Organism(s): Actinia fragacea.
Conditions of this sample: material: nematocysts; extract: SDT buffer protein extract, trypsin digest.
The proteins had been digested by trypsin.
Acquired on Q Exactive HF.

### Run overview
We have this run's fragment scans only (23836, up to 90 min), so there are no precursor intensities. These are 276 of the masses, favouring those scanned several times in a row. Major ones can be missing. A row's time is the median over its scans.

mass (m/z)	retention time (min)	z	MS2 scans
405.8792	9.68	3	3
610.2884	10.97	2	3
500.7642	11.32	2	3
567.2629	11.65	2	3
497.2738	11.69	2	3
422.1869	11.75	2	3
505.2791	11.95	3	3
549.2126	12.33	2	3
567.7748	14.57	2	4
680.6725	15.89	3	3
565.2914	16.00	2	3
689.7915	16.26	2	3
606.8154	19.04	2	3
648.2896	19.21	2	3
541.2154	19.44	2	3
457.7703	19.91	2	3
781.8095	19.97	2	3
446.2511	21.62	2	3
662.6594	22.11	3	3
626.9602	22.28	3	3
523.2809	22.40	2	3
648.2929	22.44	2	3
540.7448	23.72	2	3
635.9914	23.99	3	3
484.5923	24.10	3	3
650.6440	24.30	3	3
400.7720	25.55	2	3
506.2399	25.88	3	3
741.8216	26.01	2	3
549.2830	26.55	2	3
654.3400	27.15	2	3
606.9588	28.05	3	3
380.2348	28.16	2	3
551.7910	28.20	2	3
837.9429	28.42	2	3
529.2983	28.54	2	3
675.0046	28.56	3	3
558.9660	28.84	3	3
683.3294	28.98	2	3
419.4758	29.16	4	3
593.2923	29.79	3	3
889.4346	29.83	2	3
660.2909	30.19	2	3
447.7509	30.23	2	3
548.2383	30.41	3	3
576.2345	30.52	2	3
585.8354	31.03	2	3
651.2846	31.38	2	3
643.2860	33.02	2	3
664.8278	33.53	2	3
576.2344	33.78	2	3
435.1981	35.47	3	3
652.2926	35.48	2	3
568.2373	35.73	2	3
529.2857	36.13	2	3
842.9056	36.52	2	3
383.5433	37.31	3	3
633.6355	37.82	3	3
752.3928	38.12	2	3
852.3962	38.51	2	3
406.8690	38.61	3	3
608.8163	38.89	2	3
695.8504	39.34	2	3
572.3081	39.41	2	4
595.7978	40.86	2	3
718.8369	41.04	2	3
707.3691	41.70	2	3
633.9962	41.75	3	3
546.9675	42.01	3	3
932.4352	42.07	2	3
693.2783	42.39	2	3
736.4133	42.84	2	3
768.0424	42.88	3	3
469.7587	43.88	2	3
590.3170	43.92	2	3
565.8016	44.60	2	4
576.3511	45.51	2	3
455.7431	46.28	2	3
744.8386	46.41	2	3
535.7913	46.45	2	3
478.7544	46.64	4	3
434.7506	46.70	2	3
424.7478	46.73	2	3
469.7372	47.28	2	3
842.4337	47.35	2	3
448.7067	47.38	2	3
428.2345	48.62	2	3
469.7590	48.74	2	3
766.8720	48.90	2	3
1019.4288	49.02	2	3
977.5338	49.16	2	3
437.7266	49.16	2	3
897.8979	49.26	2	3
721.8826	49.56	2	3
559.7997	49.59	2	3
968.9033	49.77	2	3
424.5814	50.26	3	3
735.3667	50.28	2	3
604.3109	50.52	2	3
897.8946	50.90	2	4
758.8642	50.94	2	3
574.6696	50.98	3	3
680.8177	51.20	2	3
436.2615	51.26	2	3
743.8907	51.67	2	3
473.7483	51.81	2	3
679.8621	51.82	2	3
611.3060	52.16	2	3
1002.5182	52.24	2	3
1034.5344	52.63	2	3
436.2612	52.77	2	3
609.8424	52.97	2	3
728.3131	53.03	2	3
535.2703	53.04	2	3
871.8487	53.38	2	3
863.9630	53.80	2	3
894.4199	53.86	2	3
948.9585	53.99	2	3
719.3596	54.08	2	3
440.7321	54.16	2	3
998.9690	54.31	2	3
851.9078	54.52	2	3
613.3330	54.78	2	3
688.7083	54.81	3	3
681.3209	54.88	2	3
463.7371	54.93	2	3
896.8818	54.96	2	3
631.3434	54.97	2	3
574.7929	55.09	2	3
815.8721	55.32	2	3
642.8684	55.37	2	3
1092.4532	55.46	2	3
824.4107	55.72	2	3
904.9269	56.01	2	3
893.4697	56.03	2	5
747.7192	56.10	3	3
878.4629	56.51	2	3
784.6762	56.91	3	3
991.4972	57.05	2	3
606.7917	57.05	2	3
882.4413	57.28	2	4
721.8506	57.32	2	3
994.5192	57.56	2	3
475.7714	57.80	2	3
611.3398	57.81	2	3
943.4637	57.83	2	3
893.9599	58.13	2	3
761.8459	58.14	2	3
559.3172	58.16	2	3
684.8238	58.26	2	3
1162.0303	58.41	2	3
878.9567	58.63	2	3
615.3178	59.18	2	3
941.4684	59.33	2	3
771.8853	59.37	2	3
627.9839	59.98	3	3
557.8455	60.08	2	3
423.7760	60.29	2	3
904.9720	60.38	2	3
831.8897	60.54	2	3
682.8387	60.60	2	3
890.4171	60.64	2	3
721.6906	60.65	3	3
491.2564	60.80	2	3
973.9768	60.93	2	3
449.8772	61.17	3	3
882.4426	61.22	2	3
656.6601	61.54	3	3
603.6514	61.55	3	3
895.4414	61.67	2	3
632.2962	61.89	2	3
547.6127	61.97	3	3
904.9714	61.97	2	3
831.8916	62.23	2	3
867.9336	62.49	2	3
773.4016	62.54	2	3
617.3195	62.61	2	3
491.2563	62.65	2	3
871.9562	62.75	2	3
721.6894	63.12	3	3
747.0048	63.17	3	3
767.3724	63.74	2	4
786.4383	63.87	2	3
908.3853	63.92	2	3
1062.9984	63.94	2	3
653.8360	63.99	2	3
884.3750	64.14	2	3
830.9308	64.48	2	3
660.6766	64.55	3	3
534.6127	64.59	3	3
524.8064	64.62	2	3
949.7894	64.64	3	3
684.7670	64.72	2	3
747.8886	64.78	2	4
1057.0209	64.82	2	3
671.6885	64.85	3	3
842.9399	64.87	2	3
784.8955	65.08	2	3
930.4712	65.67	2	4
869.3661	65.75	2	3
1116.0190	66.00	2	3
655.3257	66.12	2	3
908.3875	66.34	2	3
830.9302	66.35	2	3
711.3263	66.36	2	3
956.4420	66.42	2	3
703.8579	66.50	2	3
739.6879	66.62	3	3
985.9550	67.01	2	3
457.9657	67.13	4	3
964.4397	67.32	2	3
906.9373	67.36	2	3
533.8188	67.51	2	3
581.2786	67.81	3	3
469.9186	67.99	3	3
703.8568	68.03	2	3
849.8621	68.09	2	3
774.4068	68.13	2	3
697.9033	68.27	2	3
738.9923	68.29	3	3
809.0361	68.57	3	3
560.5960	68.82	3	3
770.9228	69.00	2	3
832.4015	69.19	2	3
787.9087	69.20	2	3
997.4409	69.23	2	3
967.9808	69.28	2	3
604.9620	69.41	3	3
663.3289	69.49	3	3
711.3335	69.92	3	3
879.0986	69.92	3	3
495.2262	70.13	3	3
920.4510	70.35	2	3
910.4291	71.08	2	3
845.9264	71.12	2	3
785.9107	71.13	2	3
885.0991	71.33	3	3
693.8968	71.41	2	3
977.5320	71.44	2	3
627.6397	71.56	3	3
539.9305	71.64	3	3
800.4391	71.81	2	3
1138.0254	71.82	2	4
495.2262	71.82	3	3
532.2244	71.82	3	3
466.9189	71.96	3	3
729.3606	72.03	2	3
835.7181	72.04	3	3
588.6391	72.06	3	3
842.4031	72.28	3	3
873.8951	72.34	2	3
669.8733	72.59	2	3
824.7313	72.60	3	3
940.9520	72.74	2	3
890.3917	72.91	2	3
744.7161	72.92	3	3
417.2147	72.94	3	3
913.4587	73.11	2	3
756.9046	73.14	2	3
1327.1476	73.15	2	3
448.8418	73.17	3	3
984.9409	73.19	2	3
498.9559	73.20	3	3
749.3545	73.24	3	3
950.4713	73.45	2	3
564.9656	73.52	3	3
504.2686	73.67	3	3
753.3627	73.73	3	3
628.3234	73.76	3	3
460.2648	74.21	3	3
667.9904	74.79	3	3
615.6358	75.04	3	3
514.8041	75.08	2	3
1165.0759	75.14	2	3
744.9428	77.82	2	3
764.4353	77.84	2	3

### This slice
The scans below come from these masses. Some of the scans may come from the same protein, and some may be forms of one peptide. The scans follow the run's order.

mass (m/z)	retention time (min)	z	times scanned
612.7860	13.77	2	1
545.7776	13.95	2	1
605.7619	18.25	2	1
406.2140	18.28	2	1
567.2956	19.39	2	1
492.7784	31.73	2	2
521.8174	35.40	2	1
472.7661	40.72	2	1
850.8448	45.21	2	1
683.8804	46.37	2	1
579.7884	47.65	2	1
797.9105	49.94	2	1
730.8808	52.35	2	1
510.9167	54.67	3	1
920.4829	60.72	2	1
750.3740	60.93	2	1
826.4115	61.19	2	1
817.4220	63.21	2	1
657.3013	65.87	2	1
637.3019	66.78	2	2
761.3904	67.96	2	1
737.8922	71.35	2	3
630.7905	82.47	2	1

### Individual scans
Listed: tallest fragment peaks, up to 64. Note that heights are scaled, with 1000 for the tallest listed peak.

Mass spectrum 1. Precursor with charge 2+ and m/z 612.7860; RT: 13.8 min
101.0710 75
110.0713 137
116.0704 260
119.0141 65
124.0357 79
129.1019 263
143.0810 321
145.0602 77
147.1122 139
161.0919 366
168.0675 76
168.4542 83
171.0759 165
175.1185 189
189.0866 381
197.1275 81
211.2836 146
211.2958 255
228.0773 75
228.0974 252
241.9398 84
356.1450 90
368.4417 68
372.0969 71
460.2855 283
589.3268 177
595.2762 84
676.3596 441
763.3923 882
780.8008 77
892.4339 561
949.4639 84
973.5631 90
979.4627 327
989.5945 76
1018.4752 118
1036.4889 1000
Proposed sequence: STGSESSESVVR 0.90
Source protein: CAP-Gly domain-containing linker protein 1-like (LOC116296118, A0A6P8I5A1, Actinia tenebrosa)
Marked peaks:
145.0602	internal GS
161.0919	a2
171.0759	b2-18
175.1185	y1
189.0866	b2
228.0974	b3-18
460.2855	y4
589.3268	y5
676.3596	y6
763.3923	y7
892.4339	y8
979.4627	y9
1018.4752	y10-18
1036.4889	y10

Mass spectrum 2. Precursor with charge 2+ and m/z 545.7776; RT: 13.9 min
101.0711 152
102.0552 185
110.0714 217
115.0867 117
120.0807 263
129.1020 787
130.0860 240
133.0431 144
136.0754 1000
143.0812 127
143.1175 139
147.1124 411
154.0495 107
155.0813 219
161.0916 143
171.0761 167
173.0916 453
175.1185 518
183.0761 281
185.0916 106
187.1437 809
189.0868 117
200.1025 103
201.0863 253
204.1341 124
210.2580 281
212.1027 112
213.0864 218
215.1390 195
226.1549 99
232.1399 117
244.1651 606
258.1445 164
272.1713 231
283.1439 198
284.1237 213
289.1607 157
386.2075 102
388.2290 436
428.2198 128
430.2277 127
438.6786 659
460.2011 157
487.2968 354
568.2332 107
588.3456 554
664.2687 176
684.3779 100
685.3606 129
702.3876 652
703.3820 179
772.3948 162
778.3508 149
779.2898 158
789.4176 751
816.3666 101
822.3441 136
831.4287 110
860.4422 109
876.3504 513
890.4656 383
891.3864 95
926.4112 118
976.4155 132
Proposed sequence: EATSNTVNVR 0.99
Source protein: threonine--tRNA ligase (LOC116290783, A0A6P8HM74, Actinia tenebrosa)
Marked peaks:
102.0552	a1
173.0916	a2
175.1185	y1
183.0761	b2-18
201.0863	b2
284.1237	b3-18
386.2075	y7-18(2+)
388.2290	y3
487.2968	y4
588.3456	y5
684.3779	y6-18
685.3606	y6-17
702.3876	y6
772.3948	y7-17
789.4176	y7
890.4656	y8

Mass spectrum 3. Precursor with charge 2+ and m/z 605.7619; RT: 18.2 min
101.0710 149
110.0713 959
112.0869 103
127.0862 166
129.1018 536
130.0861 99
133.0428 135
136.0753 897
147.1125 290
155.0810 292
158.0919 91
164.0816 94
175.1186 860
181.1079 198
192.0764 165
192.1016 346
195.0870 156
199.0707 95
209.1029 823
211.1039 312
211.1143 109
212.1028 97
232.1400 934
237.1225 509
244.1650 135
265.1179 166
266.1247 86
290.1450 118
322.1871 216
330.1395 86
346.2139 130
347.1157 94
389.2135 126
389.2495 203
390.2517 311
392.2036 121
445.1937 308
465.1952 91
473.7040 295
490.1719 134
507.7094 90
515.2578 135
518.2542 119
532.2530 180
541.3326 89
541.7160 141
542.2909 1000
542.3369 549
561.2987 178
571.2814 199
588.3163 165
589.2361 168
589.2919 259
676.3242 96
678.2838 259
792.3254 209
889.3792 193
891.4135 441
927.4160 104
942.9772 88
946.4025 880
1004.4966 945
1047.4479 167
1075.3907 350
Proposed sequence: YTGPNC[+57.0215]EVDR 0.99
Source protein: Fibropellin-1-like isoform X1 (LOC116300818, A0A6P8IFX1, Actinia tenebrosa)
Marked peaks:
112.0869	Imm-R-17
133.0428	Imm-C(cam)
136.0753	Imm-Y
158.0919	y1-17
175.1186	y1
237.1225	a2
265.1179	b2
290.1450	y2
389.2135	y3
445.1937	y7(2+)
465.1952	y8-17(2+)
473.7040	y8(2+)
518.2542	y4
678.2838	y5
792.3254	y6
889.3792	y7
946.4025	y8
1047.4479	y9

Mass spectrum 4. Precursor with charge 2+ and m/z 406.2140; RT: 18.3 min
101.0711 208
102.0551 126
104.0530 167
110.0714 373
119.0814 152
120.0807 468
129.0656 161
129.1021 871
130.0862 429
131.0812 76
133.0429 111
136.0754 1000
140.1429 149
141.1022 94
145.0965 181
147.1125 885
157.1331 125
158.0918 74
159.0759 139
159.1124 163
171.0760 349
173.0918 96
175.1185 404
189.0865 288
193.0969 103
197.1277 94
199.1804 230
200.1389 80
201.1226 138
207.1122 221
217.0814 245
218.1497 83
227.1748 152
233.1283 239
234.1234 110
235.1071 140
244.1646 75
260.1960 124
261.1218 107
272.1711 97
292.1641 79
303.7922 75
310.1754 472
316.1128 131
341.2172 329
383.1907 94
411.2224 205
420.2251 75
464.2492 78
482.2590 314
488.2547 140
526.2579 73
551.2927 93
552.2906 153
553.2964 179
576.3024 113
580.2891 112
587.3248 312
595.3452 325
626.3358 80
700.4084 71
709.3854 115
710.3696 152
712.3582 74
Proposed sequence: TDIATYK 0.99
Source protein: Rab GTPase-activating protein 1-like isoform X1 (LOC116296915, A0A6P8I863, Actinia tenebrosa)
Marked peaks:
129.1021	y1-18
130.0862	y1-17
136.0754	Imm-Y
147.1125	y1
189.0865	a2
217.0814	b2
292.1641	y2-18
310.1754	y2
383.1907	b4-18
411.2224	y3
464.2492	y4-18
482.2590	y4
595.3452	y5
710.3696	y6

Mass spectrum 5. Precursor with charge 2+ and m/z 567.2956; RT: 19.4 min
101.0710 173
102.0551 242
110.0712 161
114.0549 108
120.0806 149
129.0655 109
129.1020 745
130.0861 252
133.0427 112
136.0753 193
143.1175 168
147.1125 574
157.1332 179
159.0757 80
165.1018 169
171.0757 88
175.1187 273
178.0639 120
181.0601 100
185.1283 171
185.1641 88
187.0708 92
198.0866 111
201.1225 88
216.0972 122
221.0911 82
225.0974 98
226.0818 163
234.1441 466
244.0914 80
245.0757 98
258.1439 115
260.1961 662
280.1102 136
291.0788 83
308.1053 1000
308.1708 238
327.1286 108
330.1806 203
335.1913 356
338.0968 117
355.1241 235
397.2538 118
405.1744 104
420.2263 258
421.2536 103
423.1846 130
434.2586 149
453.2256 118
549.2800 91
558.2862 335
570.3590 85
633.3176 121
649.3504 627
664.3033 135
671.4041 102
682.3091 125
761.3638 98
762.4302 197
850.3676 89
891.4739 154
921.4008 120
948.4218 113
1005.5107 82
Proposed sequence: QNEISQVTSK 0.99
Source protein: CAP-Gly domain-containing linker protein 1-like (LOC116296118, A0A6P8I5A1, Actinia tenebrosa)
Marked peaks:
101.0710	a1
102.0551	Imm-E
129.1020	y1-18
130.0861	y1-17
147.1125	y1
225.0974	b2-18
226.0818	b2-17
234.1441	y2
335.1913	y3
355.1241	b3-17
434.2586	y4
558.2862	precursor-18(2+)
649.3504	y6
682.3091	b6-18
762.4302	y7
891.4739	y8
1005.5107	y9

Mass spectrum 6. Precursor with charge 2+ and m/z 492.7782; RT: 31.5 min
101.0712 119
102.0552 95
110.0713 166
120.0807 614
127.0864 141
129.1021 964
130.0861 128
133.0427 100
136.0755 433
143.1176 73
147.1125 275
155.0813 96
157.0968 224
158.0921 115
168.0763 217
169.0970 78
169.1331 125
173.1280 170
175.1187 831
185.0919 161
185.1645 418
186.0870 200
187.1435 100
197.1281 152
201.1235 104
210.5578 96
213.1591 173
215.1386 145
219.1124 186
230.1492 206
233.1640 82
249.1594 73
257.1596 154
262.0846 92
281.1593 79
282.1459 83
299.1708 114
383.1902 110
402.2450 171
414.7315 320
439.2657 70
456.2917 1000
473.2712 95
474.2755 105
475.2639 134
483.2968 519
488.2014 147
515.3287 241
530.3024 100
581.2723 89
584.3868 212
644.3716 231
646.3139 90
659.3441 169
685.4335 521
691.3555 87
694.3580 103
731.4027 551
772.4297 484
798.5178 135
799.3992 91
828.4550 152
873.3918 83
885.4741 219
Proposed sequence: VGPSEIINR 0.99
Source protein: Splicing factor 3B subunit 1 (LOC116293217, A0A6P8HJB8, Actinia tenebrosa)
Marked peaks:
102.0552	Imm-E
129.1021	a2
157.0968	b2
158.0921	y1-17
175.1187	y1
402.2450	y3
414.7315	y7(2+)
515.3287	y4
644.3716	y5
731.4027	y6
828.4550	y7
885.4741	y8

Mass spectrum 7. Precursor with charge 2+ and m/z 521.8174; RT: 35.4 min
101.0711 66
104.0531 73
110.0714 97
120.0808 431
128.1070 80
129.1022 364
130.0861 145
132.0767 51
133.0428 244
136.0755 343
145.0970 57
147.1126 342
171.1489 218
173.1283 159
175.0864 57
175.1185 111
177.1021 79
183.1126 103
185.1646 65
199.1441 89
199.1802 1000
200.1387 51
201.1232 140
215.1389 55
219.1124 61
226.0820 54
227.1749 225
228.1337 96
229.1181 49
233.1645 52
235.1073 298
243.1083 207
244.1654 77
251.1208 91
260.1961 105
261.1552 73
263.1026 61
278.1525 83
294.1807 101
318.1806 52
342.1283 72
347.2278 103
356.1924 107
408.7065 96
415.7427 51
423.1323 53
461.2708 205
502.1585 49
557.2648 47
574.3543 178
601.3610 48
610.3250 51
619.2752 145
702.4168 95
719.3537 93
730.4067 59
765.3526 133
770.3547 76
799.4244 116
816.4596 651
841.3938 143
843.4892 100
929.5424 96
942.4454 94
Proposed sequence: LINQINSLK 0.99
Source protein: CAP-Gly domain-containing linker protein 1-like (LOC116296118, A0A6P8I5A1, Actinia tenebrosa)
Marked peaks:
101.0711	Imm-Q
129.1022	y1-18
130.0861	y1-17
147.1126	y1
199.1802	a2
227.1749	b2
260.1961	y2
347.2278	y3
356.1924	internal INQ
461.2708	y4
574.3543	y5
702.4168	y6
799.4244	y7-17
816.4596	y7
929.5424	y8

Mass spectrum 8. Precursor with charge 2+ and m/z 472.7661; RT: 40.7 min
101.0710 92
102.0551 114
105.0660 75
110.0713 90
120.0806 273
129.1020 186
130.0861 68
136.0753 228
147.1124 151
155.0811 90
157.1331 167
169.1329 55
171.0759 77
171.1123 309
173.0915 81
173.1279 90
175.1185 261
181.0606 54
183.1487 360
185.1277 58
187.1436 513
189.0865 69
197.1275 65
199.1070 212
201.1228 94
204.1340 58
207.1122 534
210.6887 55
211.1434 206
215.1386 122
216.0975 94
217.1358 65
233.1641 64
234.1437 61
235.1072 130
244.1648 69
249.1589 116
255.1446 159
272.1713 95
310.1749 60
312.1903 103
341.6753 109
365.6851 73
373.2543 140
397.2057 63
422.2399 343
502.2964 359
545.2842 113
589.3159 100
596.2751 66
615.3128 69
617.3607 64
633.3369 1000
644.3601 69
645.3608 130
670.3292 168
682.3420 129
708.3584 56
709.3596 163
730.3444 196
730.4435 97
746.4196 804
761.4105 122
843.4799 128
Proposed sequence: TPLMEVVR 0.99
Source protein: Poly [ADP-ribose] polymerase (LOC116301314, A0A6P8IH89, Actinia tenebrosa)
Marked peaks:
102.0551	Imm-E
171.1123	a2
175.1185	y1
199.1070	b2
312.1903	b3
373.2543	y3
422.2399	y7(2+)
502.2964	y4
633.3369	y5
746.4196	y6
843.4799	y7

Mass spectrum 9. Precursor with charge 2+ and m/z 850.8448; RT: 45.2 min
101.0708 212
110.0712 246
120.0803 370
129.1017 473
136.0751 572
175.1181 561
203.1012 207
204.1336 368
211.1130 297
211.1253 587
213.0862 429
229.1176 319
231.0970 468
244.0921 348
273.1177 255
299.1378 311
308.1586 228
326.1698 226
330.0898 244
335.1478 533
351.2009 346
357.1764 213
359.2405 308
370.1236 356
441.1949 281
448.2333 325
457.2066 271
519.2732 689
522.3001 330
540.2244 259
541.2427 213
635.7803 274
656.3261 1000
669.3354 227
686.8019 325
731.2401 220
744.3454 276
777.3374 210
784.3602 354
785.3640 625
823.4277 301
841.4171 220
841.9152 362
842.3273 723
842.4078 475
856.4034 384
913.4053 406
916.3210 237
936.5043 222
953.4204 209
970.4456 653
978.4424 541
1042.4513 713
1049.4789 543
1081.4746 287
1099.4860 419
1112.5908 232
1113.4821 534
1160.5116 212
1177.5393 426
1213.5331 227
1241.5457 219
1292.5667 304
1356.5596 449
Proposed sequence: C[+39.9949]WTGNENAEHAIC[+57.0215]R 0.75; else none of these 0.25
Source protein: Urocanate hydratase (LOC116301404, A0A6P8IHL3, Actinia tenebrosa), if the peptide is right
Marked peaks:
110.0712	Imm-H
175.1181	y1
273.1177	internal TGN
330.0898	b2
335.1478	y2
448.2333	y3
519.2732	y4
541.2427	y9-18(2+)
635.7803	y11(2+)
656.3261	y5
731.2401	b6
785.3640	y6
842.3273	precursor-17(2+)
856.4034	y7
916.3210	b8
953.4204	y8-17
970.4456	y8
1081.4746	y9-18
1099.4860	y9
1213.5331	y10

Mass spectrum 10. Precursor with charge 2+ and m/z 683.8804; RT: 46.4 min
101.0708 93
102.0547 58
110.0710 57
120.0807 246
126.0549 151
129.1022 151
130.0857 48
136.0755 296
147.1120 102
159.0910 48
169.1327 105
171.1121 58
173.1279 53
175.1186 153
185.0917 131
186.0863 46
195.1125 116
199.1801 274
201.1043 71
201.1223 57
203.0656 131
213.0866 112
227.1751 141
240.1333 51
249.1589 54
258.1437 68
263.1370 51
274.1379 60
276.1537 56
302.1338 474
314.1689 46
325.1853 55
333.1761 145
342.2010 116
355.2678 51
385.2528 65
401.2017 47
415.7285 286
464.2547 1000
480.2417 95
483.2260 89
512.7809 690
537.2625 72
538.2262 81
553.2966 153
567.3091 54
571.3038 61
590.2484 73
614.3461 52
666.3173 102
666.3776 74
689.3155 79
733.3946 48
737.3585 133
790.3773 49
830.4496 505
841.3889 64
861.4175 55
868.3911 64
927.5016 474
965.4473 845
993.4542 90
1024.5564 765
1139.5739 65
Proposed sequence: ILDPPPGYQPIR at M+1 0.99
Source protein: Splicing factor 3B subunit 1 (LOC116293217, A0A6P8HJB8, Actinia tenebrosa)
Marked peaks:
101.0708	Imm-Q
136.0755	Imm-Y
175.1186	y1
185.0917	internal DP-28
195.1125	internal PP
199.1801	a2
213.0866	internal DP
227.1751	b2
342.2010	b3
385.2528	y3
415.7285	y7(2+)
464.2547	y8(2+)
512.7809	y9(2+)
733.3946	y6
830.4496	y7
927.5016	y8
1024.5564	y9
1139.5739	y10

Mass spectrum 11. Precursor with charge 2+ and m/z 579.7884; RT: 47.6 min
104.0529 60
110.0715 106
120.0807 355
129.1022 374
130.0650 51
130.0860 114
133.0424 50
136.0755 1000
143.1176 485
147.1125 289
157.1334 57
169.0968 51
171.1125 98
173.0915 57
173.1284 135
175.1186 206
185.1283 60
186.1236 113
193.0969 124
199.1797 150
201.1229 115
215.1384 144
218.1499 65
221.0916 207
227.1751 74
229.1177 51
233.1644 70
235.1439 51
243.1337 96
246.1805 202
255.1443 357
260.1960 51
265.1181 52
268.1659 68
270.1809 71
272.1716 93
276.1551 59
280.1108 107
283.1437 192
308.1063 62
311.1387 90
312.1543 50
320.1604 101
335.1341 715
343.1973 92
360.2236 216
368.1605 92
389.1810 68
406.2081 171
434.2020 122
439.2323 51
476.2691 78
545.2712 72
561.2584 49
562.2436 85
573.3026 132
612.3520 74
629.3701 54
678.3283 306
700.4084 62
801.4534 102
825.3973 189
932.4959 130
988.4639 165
Proposed sequence: GIYFSDSLEK 0.99
Source protein: Poly [ADP-ribose] polymerase (LOC116301314, A0A6P8IH89, Actinia tenebrosa)
Marked peaks:
120.0807	Imm-F
129.1022	y1-18
130.0860	y1-17
136.0755	Imm-Y
143.1176	a2
147.1125	y1
171.1125	b2
276.1551	y2
476.2691	y4
678.3283	y6
825.3973	y7
988.4639	y8

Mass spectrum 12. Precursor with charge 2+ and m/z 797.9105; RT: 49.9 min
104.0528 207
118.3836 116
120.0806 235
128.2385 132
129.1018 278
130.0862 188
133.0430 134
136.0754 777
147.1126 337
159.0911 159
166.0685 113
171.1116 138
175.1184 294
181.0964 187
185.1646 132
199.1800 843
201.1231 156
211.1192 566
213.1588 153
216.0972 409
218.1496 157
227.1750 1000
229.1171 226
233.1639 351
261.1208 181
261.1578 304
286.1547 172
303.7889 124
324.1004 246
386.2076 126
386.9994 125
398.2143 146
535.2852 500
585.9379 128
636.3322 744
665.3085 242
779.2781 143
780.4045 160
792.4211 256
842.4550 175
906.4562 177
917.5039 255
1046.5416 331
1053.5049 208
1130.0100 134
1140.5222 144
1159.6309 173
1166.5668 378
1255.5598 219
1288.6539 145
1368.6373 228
Proposed sequence: LLLDSM[+15.9949]NGVTGPYAK 0.99
Source protein: phosphoglucomutase (alpha-D-glucose-1,6-bisphosphate-dependent) (LOC116307973, A0A6P8J8R7, Actinia tenebrosa)
Marked peaks:
104.0528	Imm-M
129.1018	y1-18
130.0862	y1-17
136.0754	Imm-Y
147.1126	y1
199.1800	a2
201.1231	y2-17
218.1496	y2
227.1750	b2
229.1171	internal LD
261.1208	internal PY
535.2852	y5
636.3322	y6
792.4211	y8
906.4562	y9
1053.5049	y10
1140.5222	y11
1255.5598	y12
1368.6373	y13

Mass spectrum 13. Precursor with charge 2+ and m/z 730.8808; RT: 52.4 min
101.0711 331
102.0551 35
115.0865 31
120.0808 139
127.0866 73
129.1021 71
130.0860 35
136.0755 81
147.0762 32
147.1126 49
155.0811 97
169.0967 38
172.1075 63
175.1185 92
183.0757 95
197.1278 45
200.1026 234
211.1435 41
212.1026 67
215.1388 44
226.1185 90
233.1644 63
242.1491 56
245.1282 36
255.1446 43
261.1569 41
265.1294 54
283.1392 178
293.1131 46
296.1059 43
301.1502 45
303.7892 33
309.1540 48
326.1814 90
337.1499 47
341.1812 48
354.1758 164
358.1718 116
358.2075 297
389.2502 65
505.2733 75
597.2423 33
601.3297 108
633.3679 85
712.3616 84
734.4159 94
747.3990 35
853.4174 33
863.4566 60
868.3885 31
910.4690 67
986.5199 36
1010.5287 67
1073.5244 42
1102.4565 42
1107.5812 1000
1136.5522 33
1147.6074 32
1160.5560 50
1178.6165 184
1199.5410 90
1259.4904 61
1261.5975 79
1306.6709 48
Proposed sequence: GPQAPFETPYVVR 0.99
Source protein: Protein arginine N-methyltransferase 5 (LOC116300376, A0A6P8IC82, Actinia tenebrosa)
Marked peaks:
101.0711	Imm-Q
102.0551	Imm-E
120.0808	Imm-F
127.0866	a2
136.0755	Imm-Y
155.0811	b2
169.0967	internal AP
172.1075	internal QA-28
175.1185	y1
200.1026	internal QA
226.1185	internal PQ
245.1282	internal PF
255.1446	a3
265.1294	b3-18
283.1392	b3
326.1814	a4
337.1499	b4-17
354.1758	b4
633.3679	y5
734.4159	y6
863.4566	y7
1010.5287	y8
1107.5812	y9
1178.6165	y10
1306.6709	y11

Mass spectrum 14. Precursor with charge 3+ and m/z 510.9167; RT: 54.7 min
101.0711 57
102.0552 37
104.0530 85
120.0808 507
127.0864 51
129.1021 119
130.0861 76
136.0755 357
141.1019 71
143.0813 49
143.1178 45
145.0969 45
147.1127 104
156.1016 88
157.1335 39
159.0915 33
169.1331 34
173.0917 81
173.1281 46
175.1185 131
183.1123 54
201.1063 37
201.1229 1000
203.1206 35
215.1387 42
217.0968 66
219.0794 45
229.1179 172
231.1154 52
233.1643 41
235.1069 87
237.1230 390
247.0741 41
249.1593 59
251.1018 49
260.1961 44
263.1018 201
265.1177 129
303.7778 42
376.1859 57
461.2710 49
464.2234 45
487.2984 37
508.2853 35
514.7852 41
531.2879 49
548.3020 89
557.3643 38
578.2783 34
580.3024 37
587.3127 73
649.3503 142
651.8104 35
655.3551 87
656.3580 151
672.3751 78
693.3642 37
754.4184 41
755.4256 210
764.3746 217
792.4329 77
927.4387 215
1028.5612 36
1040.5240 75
Proposed sequence: DIFDLYDTSGKEK 0.99
Source protein: Myosin-2 essential light chain-like (LOC116291873, A0A6P8HQL0, Actinia tenebrosa)
Marked peaks:
102.0552	Imm-E
120.0808	Imm-F
129.1021	y1-18
130.0861	y1-17
136.0755	Imm-Y
147.1127	y1
201.1229	a2
229.1179	b2
235.1069	internal FD-28
263.1018	internal FD
376.1859	b3
461.2710	y4
464.2234	y8(2+)
548.3020	y5
578.2783	y10(2+)
649.3503	y6
651.8104	y11(2+)
764.3746	y7
927.4387	y8
1040.5240	y9

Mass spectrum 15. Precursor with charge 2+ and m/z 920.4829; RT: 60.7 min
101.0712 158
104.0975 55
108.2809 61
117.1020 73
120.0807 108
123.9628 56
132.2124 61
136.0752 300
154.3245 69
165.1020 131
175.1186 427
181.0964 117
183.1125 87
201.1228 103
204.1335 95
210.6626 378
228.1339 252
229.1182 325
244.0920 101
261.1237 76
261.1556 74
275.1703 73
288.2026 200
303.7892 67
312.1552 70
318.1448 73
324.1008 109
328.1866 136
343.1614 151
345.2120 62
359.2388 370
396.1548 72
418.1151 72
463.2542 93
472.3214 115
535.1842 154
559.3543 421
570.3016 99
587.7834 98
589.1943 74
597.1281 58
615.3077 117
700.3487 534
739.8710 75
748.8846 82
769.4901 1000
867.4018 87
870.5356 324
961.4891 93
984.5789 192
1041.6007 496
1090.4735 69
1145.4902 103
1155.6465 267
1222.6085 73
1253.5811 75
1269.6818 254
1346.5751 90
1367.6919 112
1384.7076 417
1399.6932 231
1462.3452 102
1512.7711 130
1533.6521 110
Proposed sequence: LDVQDNNGNTPLSLAIR 0.99
Source protein: Poly [ADP-ribose] polymerase (LOC116301314, A0A6P8IH89, Actinia tenebrosa)
Marked peaks:
101.0712	Imm-Q
175.1186	y1
201.1228	a2
228.1339	internal VQ
229.1182	b2
244.0920	internal QD
288.2026	y2
328.1866	b3
343.1614	internal DVQ
359.2388	y3
472.3214	y4
559.3543	y5
769.4901	y7
870.5356	y8
984.5789	y9
1041.6007	y10
1155.6465	y11
1269.6818	y12
1367.6919	y13-17
1384.7076	y13
1512.7711	y14

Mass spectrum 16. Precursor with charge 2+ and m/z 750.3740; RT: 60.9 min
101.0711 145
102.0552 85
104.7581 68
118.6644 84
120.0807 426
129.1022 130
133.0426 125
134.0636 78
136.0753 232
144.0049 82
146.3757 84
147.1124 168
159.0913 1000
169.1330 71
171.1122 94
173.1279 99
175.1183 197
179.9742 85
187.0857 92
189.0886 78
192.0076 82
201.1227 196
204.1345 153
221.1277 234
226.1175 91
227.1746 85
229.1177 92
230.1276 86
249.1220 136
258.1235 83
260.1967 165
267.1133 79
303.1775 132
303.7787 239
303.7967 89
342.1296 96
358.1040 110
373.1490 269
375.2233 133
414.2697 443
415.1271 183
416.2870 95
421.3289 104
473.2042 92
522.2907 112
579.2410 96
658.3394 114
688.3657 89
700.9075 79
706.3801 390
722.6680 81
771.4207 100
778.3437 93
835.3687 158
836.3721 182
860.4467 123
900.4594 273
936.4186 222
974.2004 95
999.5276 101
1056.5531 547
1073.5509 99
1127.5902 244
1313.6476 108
Proposed sequence: GEWAGVELDEPLGK 0.99
Source protein: CAP-Gly domain-containing linker protein 1-like (LOC116296118, A0A6P8I5A1, Actinia tenebrosa)
Marked peaks:
102.0552	Imm-E
129.1022	y1-18
147.1124	y1
159.0913	Imm-W
204.1345	y2
342.1296	internal DEP
373.1490	b3
414.2697	y4
658.3394	y6
771.4207	y7
900.4594	y8
999.5276	y9
1056.5531	y10
1127.5902	y11

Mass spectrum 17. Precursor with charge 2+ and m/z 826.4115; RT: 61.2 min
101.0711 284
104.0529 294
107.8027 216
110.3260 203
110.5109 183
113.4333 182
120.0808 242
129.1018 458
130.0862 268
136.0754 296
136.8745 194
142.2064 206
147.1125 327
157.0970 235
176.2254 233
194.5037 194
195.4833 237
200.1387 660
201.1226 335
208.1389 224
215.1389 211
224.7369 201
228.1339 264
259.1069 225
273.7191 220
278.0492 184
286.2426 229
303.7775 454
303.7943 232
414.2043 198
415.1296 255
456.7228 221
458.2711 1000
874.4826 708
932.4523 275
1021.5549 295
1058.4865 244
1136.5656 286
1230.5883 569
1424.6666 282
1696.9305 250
Proposed sequence: QVSSNDFPSLDTLTK 0.90
Source protein: threonine--tRNA ligase (LOC116290783, A0A6P8HM74, Actinia tenebrosa)
Marked peaks:
101.0711	a1
120.0808	Imm-F
129.1018	y1-18
130.0862	y1-17
147.1125	y1
200.1387	a2
228.1339	b2
874.4826	y8
1021.5549	y9
1058.4865	b10-17
1136.5656	y10
1424.6666	y13

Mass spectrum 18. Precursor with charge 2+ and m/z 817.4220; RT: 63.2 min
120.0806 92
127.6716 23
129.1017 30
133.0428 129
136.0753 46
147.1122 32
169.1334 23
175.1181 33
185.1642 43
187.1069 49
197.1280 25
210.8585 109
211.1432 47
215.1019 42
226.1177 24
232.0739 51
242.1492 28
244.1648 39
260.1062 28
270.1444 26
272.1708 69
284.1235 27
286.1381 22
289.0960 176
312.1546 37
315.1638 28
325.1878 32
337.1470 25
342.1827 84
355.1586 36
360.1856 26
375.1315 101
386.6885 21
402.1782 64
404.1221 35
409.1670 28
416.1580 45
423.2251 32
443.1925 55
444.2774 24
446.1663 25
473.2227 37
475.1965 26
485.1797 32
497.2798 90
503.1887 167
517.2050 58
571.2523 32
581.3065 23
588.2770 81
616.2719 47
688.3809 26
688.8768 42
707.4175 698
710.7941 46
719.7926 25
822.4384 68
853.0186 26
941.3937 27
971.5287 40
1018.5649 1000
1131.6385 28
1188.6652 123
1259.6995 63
Proposed sequence: DVC[+57.0215]AGLPVDPLPQPR 0.99
Source protein: Urocanate hydratase (LOC116301404, A0A6P8IHL3, Actinia tenebrosa)
Marked peaks:
133.0428	Imm-C(cam)
169.1334	internal PV-28
175.1181	y1
187.1069	a2
197.1280	internal PV
211.1432	internal LP
215.1019	b2
226.1177	internal PQ
232.0739	internal C[+57.0215]A
242.1492	internal AGL
260.1062	internal VC[+57.0215]
272.1708	y2
289.0960	internal C[+57.0215]AG
312.1546	internal PVD
375.1315	b3
402.1782	internal C[+57.0215]AGL
446.1663	b4
475.1965	a5
485.1797	b5-18
497.2798	y4
503.1887	b5
588.2770	a6
616.2719	b6
707.4175	y6
822.4384	y7
1018.5649	y9
1131.6385	y10
1188.6652	y11
1259.6995	y12

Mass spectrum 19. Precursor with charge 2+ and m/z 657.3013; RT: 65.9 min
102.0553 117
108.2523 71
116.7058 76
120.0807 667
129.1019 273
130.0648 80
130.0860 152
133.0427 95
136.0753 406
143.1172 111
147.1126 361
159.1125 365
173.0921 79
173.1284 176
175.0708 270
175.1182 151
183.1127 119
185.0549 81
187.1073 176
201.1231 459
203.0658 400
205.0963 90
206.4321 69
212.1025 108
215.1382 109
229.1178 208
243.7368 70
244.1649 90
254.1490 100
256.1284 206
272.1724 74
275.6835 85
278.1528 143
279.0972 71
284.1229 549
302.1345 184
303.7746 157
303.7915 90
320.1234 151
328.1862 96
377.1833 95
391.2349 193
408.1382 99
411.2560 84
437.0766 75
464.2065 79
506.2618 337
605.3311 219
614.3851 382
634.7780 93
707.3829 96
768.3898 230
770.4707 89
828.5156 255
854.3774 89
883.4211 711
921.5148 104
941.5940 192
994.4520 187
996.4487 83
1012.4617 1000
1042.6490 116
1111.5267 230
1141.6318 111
Proposed sequence: DSVEDYVDLMK 0.99
Source protein: phosphoglucomutase (alpha-D-glucose-1,6-bisphosphate-dependent) (LOC116307973, A0A6P8J8R7, Actinia tenebrosa)
Marked peaks:
102.0553	Imm-E
129.1019	y1-18
130.0860	y1-17
136.0753	Imm-Y
147.1126	y1
159.1125	internal SV-28
175.0708	a2
185.0549	b2-18
187.1073	internal SV
201.1231	internal VE-28
203.0658	b2
229.1178	internal VE
278.1528	y2
279.0972	internal DY
284.1229	b3-18
302.1345	b3
328.1862	internal VDL
391.2349	y3
408.1382	internal EDY
506.2618	y4
605.3311	y5
768.3898	y6
883.4211	y7
994.4520	y8-18
1012.4617	y8
1111.5267	y9

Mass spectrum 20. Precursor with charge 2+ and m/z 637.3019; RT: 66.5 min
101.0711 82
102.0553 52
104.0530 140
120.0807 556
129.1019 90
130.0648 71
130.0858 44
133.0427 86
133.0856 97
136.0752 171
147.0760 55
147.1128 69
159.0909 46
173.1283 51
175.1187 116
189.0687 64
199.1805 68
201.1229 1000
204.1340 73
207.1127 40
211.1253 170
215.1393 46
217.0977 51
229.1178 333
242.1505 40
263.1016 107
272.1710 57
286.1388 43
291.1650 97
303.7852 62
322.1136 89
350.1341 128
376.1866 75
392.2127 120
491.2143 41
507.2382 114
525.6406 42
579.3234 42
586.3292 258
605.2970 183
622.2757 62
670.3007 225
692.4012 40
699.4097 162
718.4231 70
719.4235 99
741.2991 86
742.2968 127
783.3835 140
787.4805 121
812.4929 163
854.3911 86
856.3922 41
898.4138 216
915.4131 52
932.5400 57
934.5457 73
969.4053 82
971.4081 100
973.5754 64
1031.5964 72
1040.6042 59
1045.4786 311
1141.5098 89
Relative to scan 14, the neutral mass is about 257.14 Da lighter. Recurring here: scan 14's b2, b3 and y1. Moved by the same mass: scan 14's y4 to 204.1340 (y2 here), y5 to 291.1650 (y3 here), y6 to 392.2127 (y4 here), y7 to 507.2382 (y5 here), y8 to 670.3007 (y6 here).
Proposed sequence: DIFDLYDTSGK 0.99
Source protein: Myosin-2 essential light chain-like (LOC116291873, A0A6P8HQL0, Actinia tenebrosa)
Marked peaks:
120.0807	Imm-F
129.1019	y1-18
130.0858	y1-17
136.0752	Imm-Y
147.1128	y1
201.1229	a2
204.1340	y2
229.1178	b2
263.1016	internal FD
291.1650	y3
376.1866	b3
392.2127	y4
491.2143	b4
507.2382	y5
670.3007	y6
783.3835	y7
898.4138	y8
1045.4786	y9

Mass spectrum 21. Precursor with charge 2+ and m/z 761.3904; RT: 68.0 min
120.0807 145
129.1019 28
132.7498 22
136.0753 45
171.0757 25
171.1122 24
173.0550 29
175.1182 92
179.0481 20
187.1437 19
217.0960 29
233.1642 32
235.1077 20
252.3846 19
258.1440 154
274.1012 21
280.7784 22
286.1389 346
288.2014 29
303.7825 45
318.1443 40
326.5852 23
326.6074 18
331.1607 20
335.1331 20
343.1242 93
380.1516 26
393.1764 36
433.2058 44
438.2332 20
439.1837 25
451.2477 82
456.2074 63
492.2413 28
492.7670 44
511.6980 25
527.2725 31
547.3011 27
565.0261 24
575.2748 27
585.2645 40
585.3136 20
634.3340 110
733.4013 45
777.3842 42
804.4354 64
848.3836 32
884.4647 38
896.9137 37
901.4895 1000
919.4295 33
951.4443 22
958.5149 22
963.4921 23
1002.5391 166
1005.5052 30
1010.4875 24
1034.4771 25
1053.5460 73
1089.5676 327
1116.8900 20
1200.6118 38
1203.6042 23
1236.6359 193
Proposed sequence: DGIFSTPAVSC[+57.0215]VIR 0.99
Source protein: phosphoglucomutase (alpha-D-glucose-1,6-bisphosphate-dependent) (LOC116307973, A0A6P8J8R7, Actinia tenebrosa)
Marked peaks:
120.0807	Imm-F
171.1122	internal GI
173.0550	b2
175.1182	y1
217.0960	internal FS-18
235.1077	internal FS
258.1440	a3
286.1389	b3
288.2014	y2
433.2058	b4
451.2477	y8(2+)
492.7670	y9-18(2+)
547.3011	y4
634.3340	y5
733.4013	y6
804.4354	y7
884.4647	y8-17
901.4895	y8
1002.5391	y9
1089.5676	y10
1236.6359	y11

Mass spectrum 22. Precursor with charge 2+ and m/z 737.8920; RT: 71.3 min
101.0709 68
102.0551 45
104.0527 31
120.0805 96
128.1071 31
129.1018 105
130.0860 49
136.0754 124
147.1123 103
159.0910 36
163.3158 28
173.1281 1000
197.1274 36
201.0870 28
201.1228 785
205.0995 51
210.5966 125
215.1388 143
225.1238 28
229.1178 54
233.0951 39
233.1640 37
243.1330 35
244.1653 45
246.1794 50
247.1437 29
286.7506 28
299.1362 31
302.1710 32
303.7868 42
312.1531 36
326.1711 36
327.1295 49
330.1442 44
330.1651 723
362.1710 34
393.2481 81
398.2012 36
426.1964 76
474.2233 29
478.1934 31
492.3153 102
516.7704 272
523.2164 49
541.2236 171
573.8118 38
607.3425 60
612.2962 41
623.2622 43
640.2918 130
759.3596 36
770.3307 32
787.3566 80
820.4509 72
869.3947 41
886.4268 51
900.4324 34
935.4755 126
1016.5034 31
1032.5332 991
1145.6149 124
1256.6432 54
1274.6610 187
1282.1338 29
Proposed sequence: TVELPDNVDVFVK 0.99
Source protein: Large ribosomal subunit protein uL6 (LOC116300284, A0A6P8IC26, Actinia tenebrosa)
Marked peaks:
102.0551	Imm-E
120.0805	Imm-F
129.1018	y1-18
130.0860	y1-17
147.1123	y1
173.1281	a2
201.1228	b2
215.1388	internal EL-28
225.1238	internal EL-18
229.1178	internal VE
243.1330	internal EL
246.1794	y2
247.1437	internal VF
302.1710	a3
312.1531	b3-18
326.1711	internal LPD
327.1295	internal PDN
330.1651	b3
362.1710	internal DVF
393.2481	y3
426.1964	internal PDNV
492.3153	y4
516.7704	y9(2+)
541.2236	internal PDNVD
607.3425	y5
640.2918	internal PDNVDV
820.4509	y7
935.4755	y8
1032.5332	y9
1145.6149	y10
1256.6432	y11-18
1274.6610	y11

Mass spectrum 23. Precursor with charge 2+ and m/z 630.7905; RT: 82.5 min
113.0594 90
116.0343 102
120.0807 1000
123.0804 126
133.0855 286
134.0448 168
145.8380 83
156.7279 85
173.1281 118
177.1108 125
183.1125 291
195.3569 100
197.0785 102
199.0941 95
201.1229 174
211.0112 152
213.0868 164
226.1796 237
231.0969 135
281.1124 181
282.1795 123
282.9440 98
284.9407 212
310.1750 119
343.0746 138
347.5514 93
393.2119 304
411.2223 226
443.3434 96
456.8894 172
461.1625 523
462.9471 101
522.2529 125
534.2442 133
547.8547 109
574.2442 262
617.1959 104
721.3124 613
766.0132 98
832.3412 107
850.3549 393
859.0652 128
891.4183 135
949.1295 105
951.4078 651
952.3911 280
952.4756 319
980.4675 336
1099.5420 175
Proposed sequence: none found

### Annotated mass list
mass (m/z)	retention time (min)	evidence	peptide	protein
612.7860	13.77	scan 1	STGSESSESVVR	CAP-Gly domain-containing linker protein 1-like (A0A6P8I5A1)
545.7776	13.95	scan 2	EATSNTVNVR	threonine--tRNA ligase (A0A6P8HM74)
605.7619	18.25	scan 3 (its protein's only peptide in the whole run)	YTGPNC[+57.0215]EVDR	Fibropellin-1-like isoform X1 (A0A6P8IFX1) (rests on one peptide)
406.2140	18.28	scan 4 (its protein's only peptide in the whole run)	TDIATYK	Rab GTPase-activating protein 1-like isoform X1 (A0A6P8I863) (rests on one peptide)
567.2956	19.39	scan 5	QNEISQVTSK	CAP-Gly domain-containing linker protein 1-like (A0A6P8I5A1)
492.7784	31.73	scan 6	VGPSEIINR	Splicing factor 3B subunit 1 (A0A6P8HJB8)
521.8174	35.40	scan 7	LINQINSLK	CAP-Gly domain-containing linker protein 1-like (A0A6P8I5A1)
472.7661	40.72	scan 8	TPLMEVVR	Poly [ADP-ribose] polymerase (A0A6P8IH89)
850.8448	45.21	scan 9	C[+39.9949]WTGNENAEHAIC[+57.0215]R (uncertain)	Urocanate hydratase (A0A6P8IHL3), if the peptide is right
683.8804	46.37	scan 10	ILDPPPGYQPIR at M+1	Splicing factor 3B subunit 1 (A0A6P8HJB8)
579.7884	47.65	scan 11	GIYFSDSLEK	Poly [ADP-ribose] polymerase (A0A6P8IH89)
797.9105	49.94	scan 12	LLLDSM[+15.9949]NGVTGPYAK	phosphoglucomutase (alpha-D-glucose-1,6-bisphosphate-dependent) (A0A6P8J8R7)
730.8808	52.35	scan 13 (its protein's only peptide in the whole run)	GPQAPFETPYVVR	Protein arginine N-methyltransferase 5 (A0A6P8IC82) (rests on one peptide)
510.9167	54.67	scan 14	DIFDLYDTSGKEK	Myosin-2 essential light chain-like (A0A6P8HQL0)
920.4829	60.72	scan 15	LDVQDNNGNTPLSLAIR	Poly [ADP-ribose] polymerase (A0A6P8IH89)
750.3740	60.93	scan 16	GEWAGVELDEPLGK	CAP-Gly domain-containing linker protein 1-like (A0A6P8I5A1)
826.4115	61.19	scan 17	QVSSNDFPSLDTLTK	threonine--tRNA ligase (A0A6P8HM74)
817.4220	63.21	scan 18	DVC[+57.0215]AGLPVDPLPQPR	Urocanate hydratase (A0A6P8IHL3)
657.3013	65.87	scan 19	DSVEDYVDLMK	phosphoglucomutase (alpha-D-glucose-1,6-bisphosphate-dependent) (A0A6P8J8R7)
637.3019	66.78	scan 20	DIFDLYDTSGK	Myosin-2 essential light chain-like (A0A6P8HQL0)
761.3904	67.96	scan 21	DGIFSTPAVSC[+57.0215]VIR	phosphoglucomutase (alpha-D-glucose-1,6-bisphosphate-dependent) (A0A6P8J8R7)
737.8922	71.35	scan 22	TVELPDNVDVFVK	Large ribosomal subunit protein uL6 (A0A6P8IC26)
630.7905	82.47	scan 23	not assigned	-

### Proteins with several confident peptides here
- Scans 1, 5, 7 and 16: 4 peptides of CAP-Gly domain-containing linker protein 1-like (LOC116296118, A0A6P8I5A1, Actinia tenebrosa). These scans cover residues 121-132, 267-280, 784-792 and 1024-1033 of its 1427 residues.
- Scans 2 and 17: 2 peptides of threonine--tRNA ligase (LOC116290783, A0A6P8HM74, Actinia tenebrosa). These scans cover residues 221-235 and 708-717 of its 751 residues.
- Scans 6 and 10: 2 peptides of Splicing factor 3B subunit 1 (LOC116293217, A0A6P8HJB8, Actinia tenebrosa). These scans cover residues 429-440 and 858-866 of its 1318 residues.
- Scans 8, 11 and 15: 3 peptides of Poly [ADP-ribose] polymerase (LOC116301314, A0A6P8IH89, Actinia tenebrosa). These scans cover residues 423-439, 714-721 and 1275-1284 of its 1405 residues.
- Scans 12, 19 and 21: 3 peptides of phosphoglucomutase (alpha-D-glucose-1,6-bisphosphate-dependent) (LOC116307973, A0A6P8J8R7, Actinia tenebrosa). These scans cover residues 90-103, 187-197 and 220-234 of its 566 residues.
- Scans 14 and 20: 2 peptides of Myosin-2 essential light chain-like (LOC116291873, A0A6P8HQL0, Actinia tenebrosa). These scans cover residues 16-28 of its 152 residues.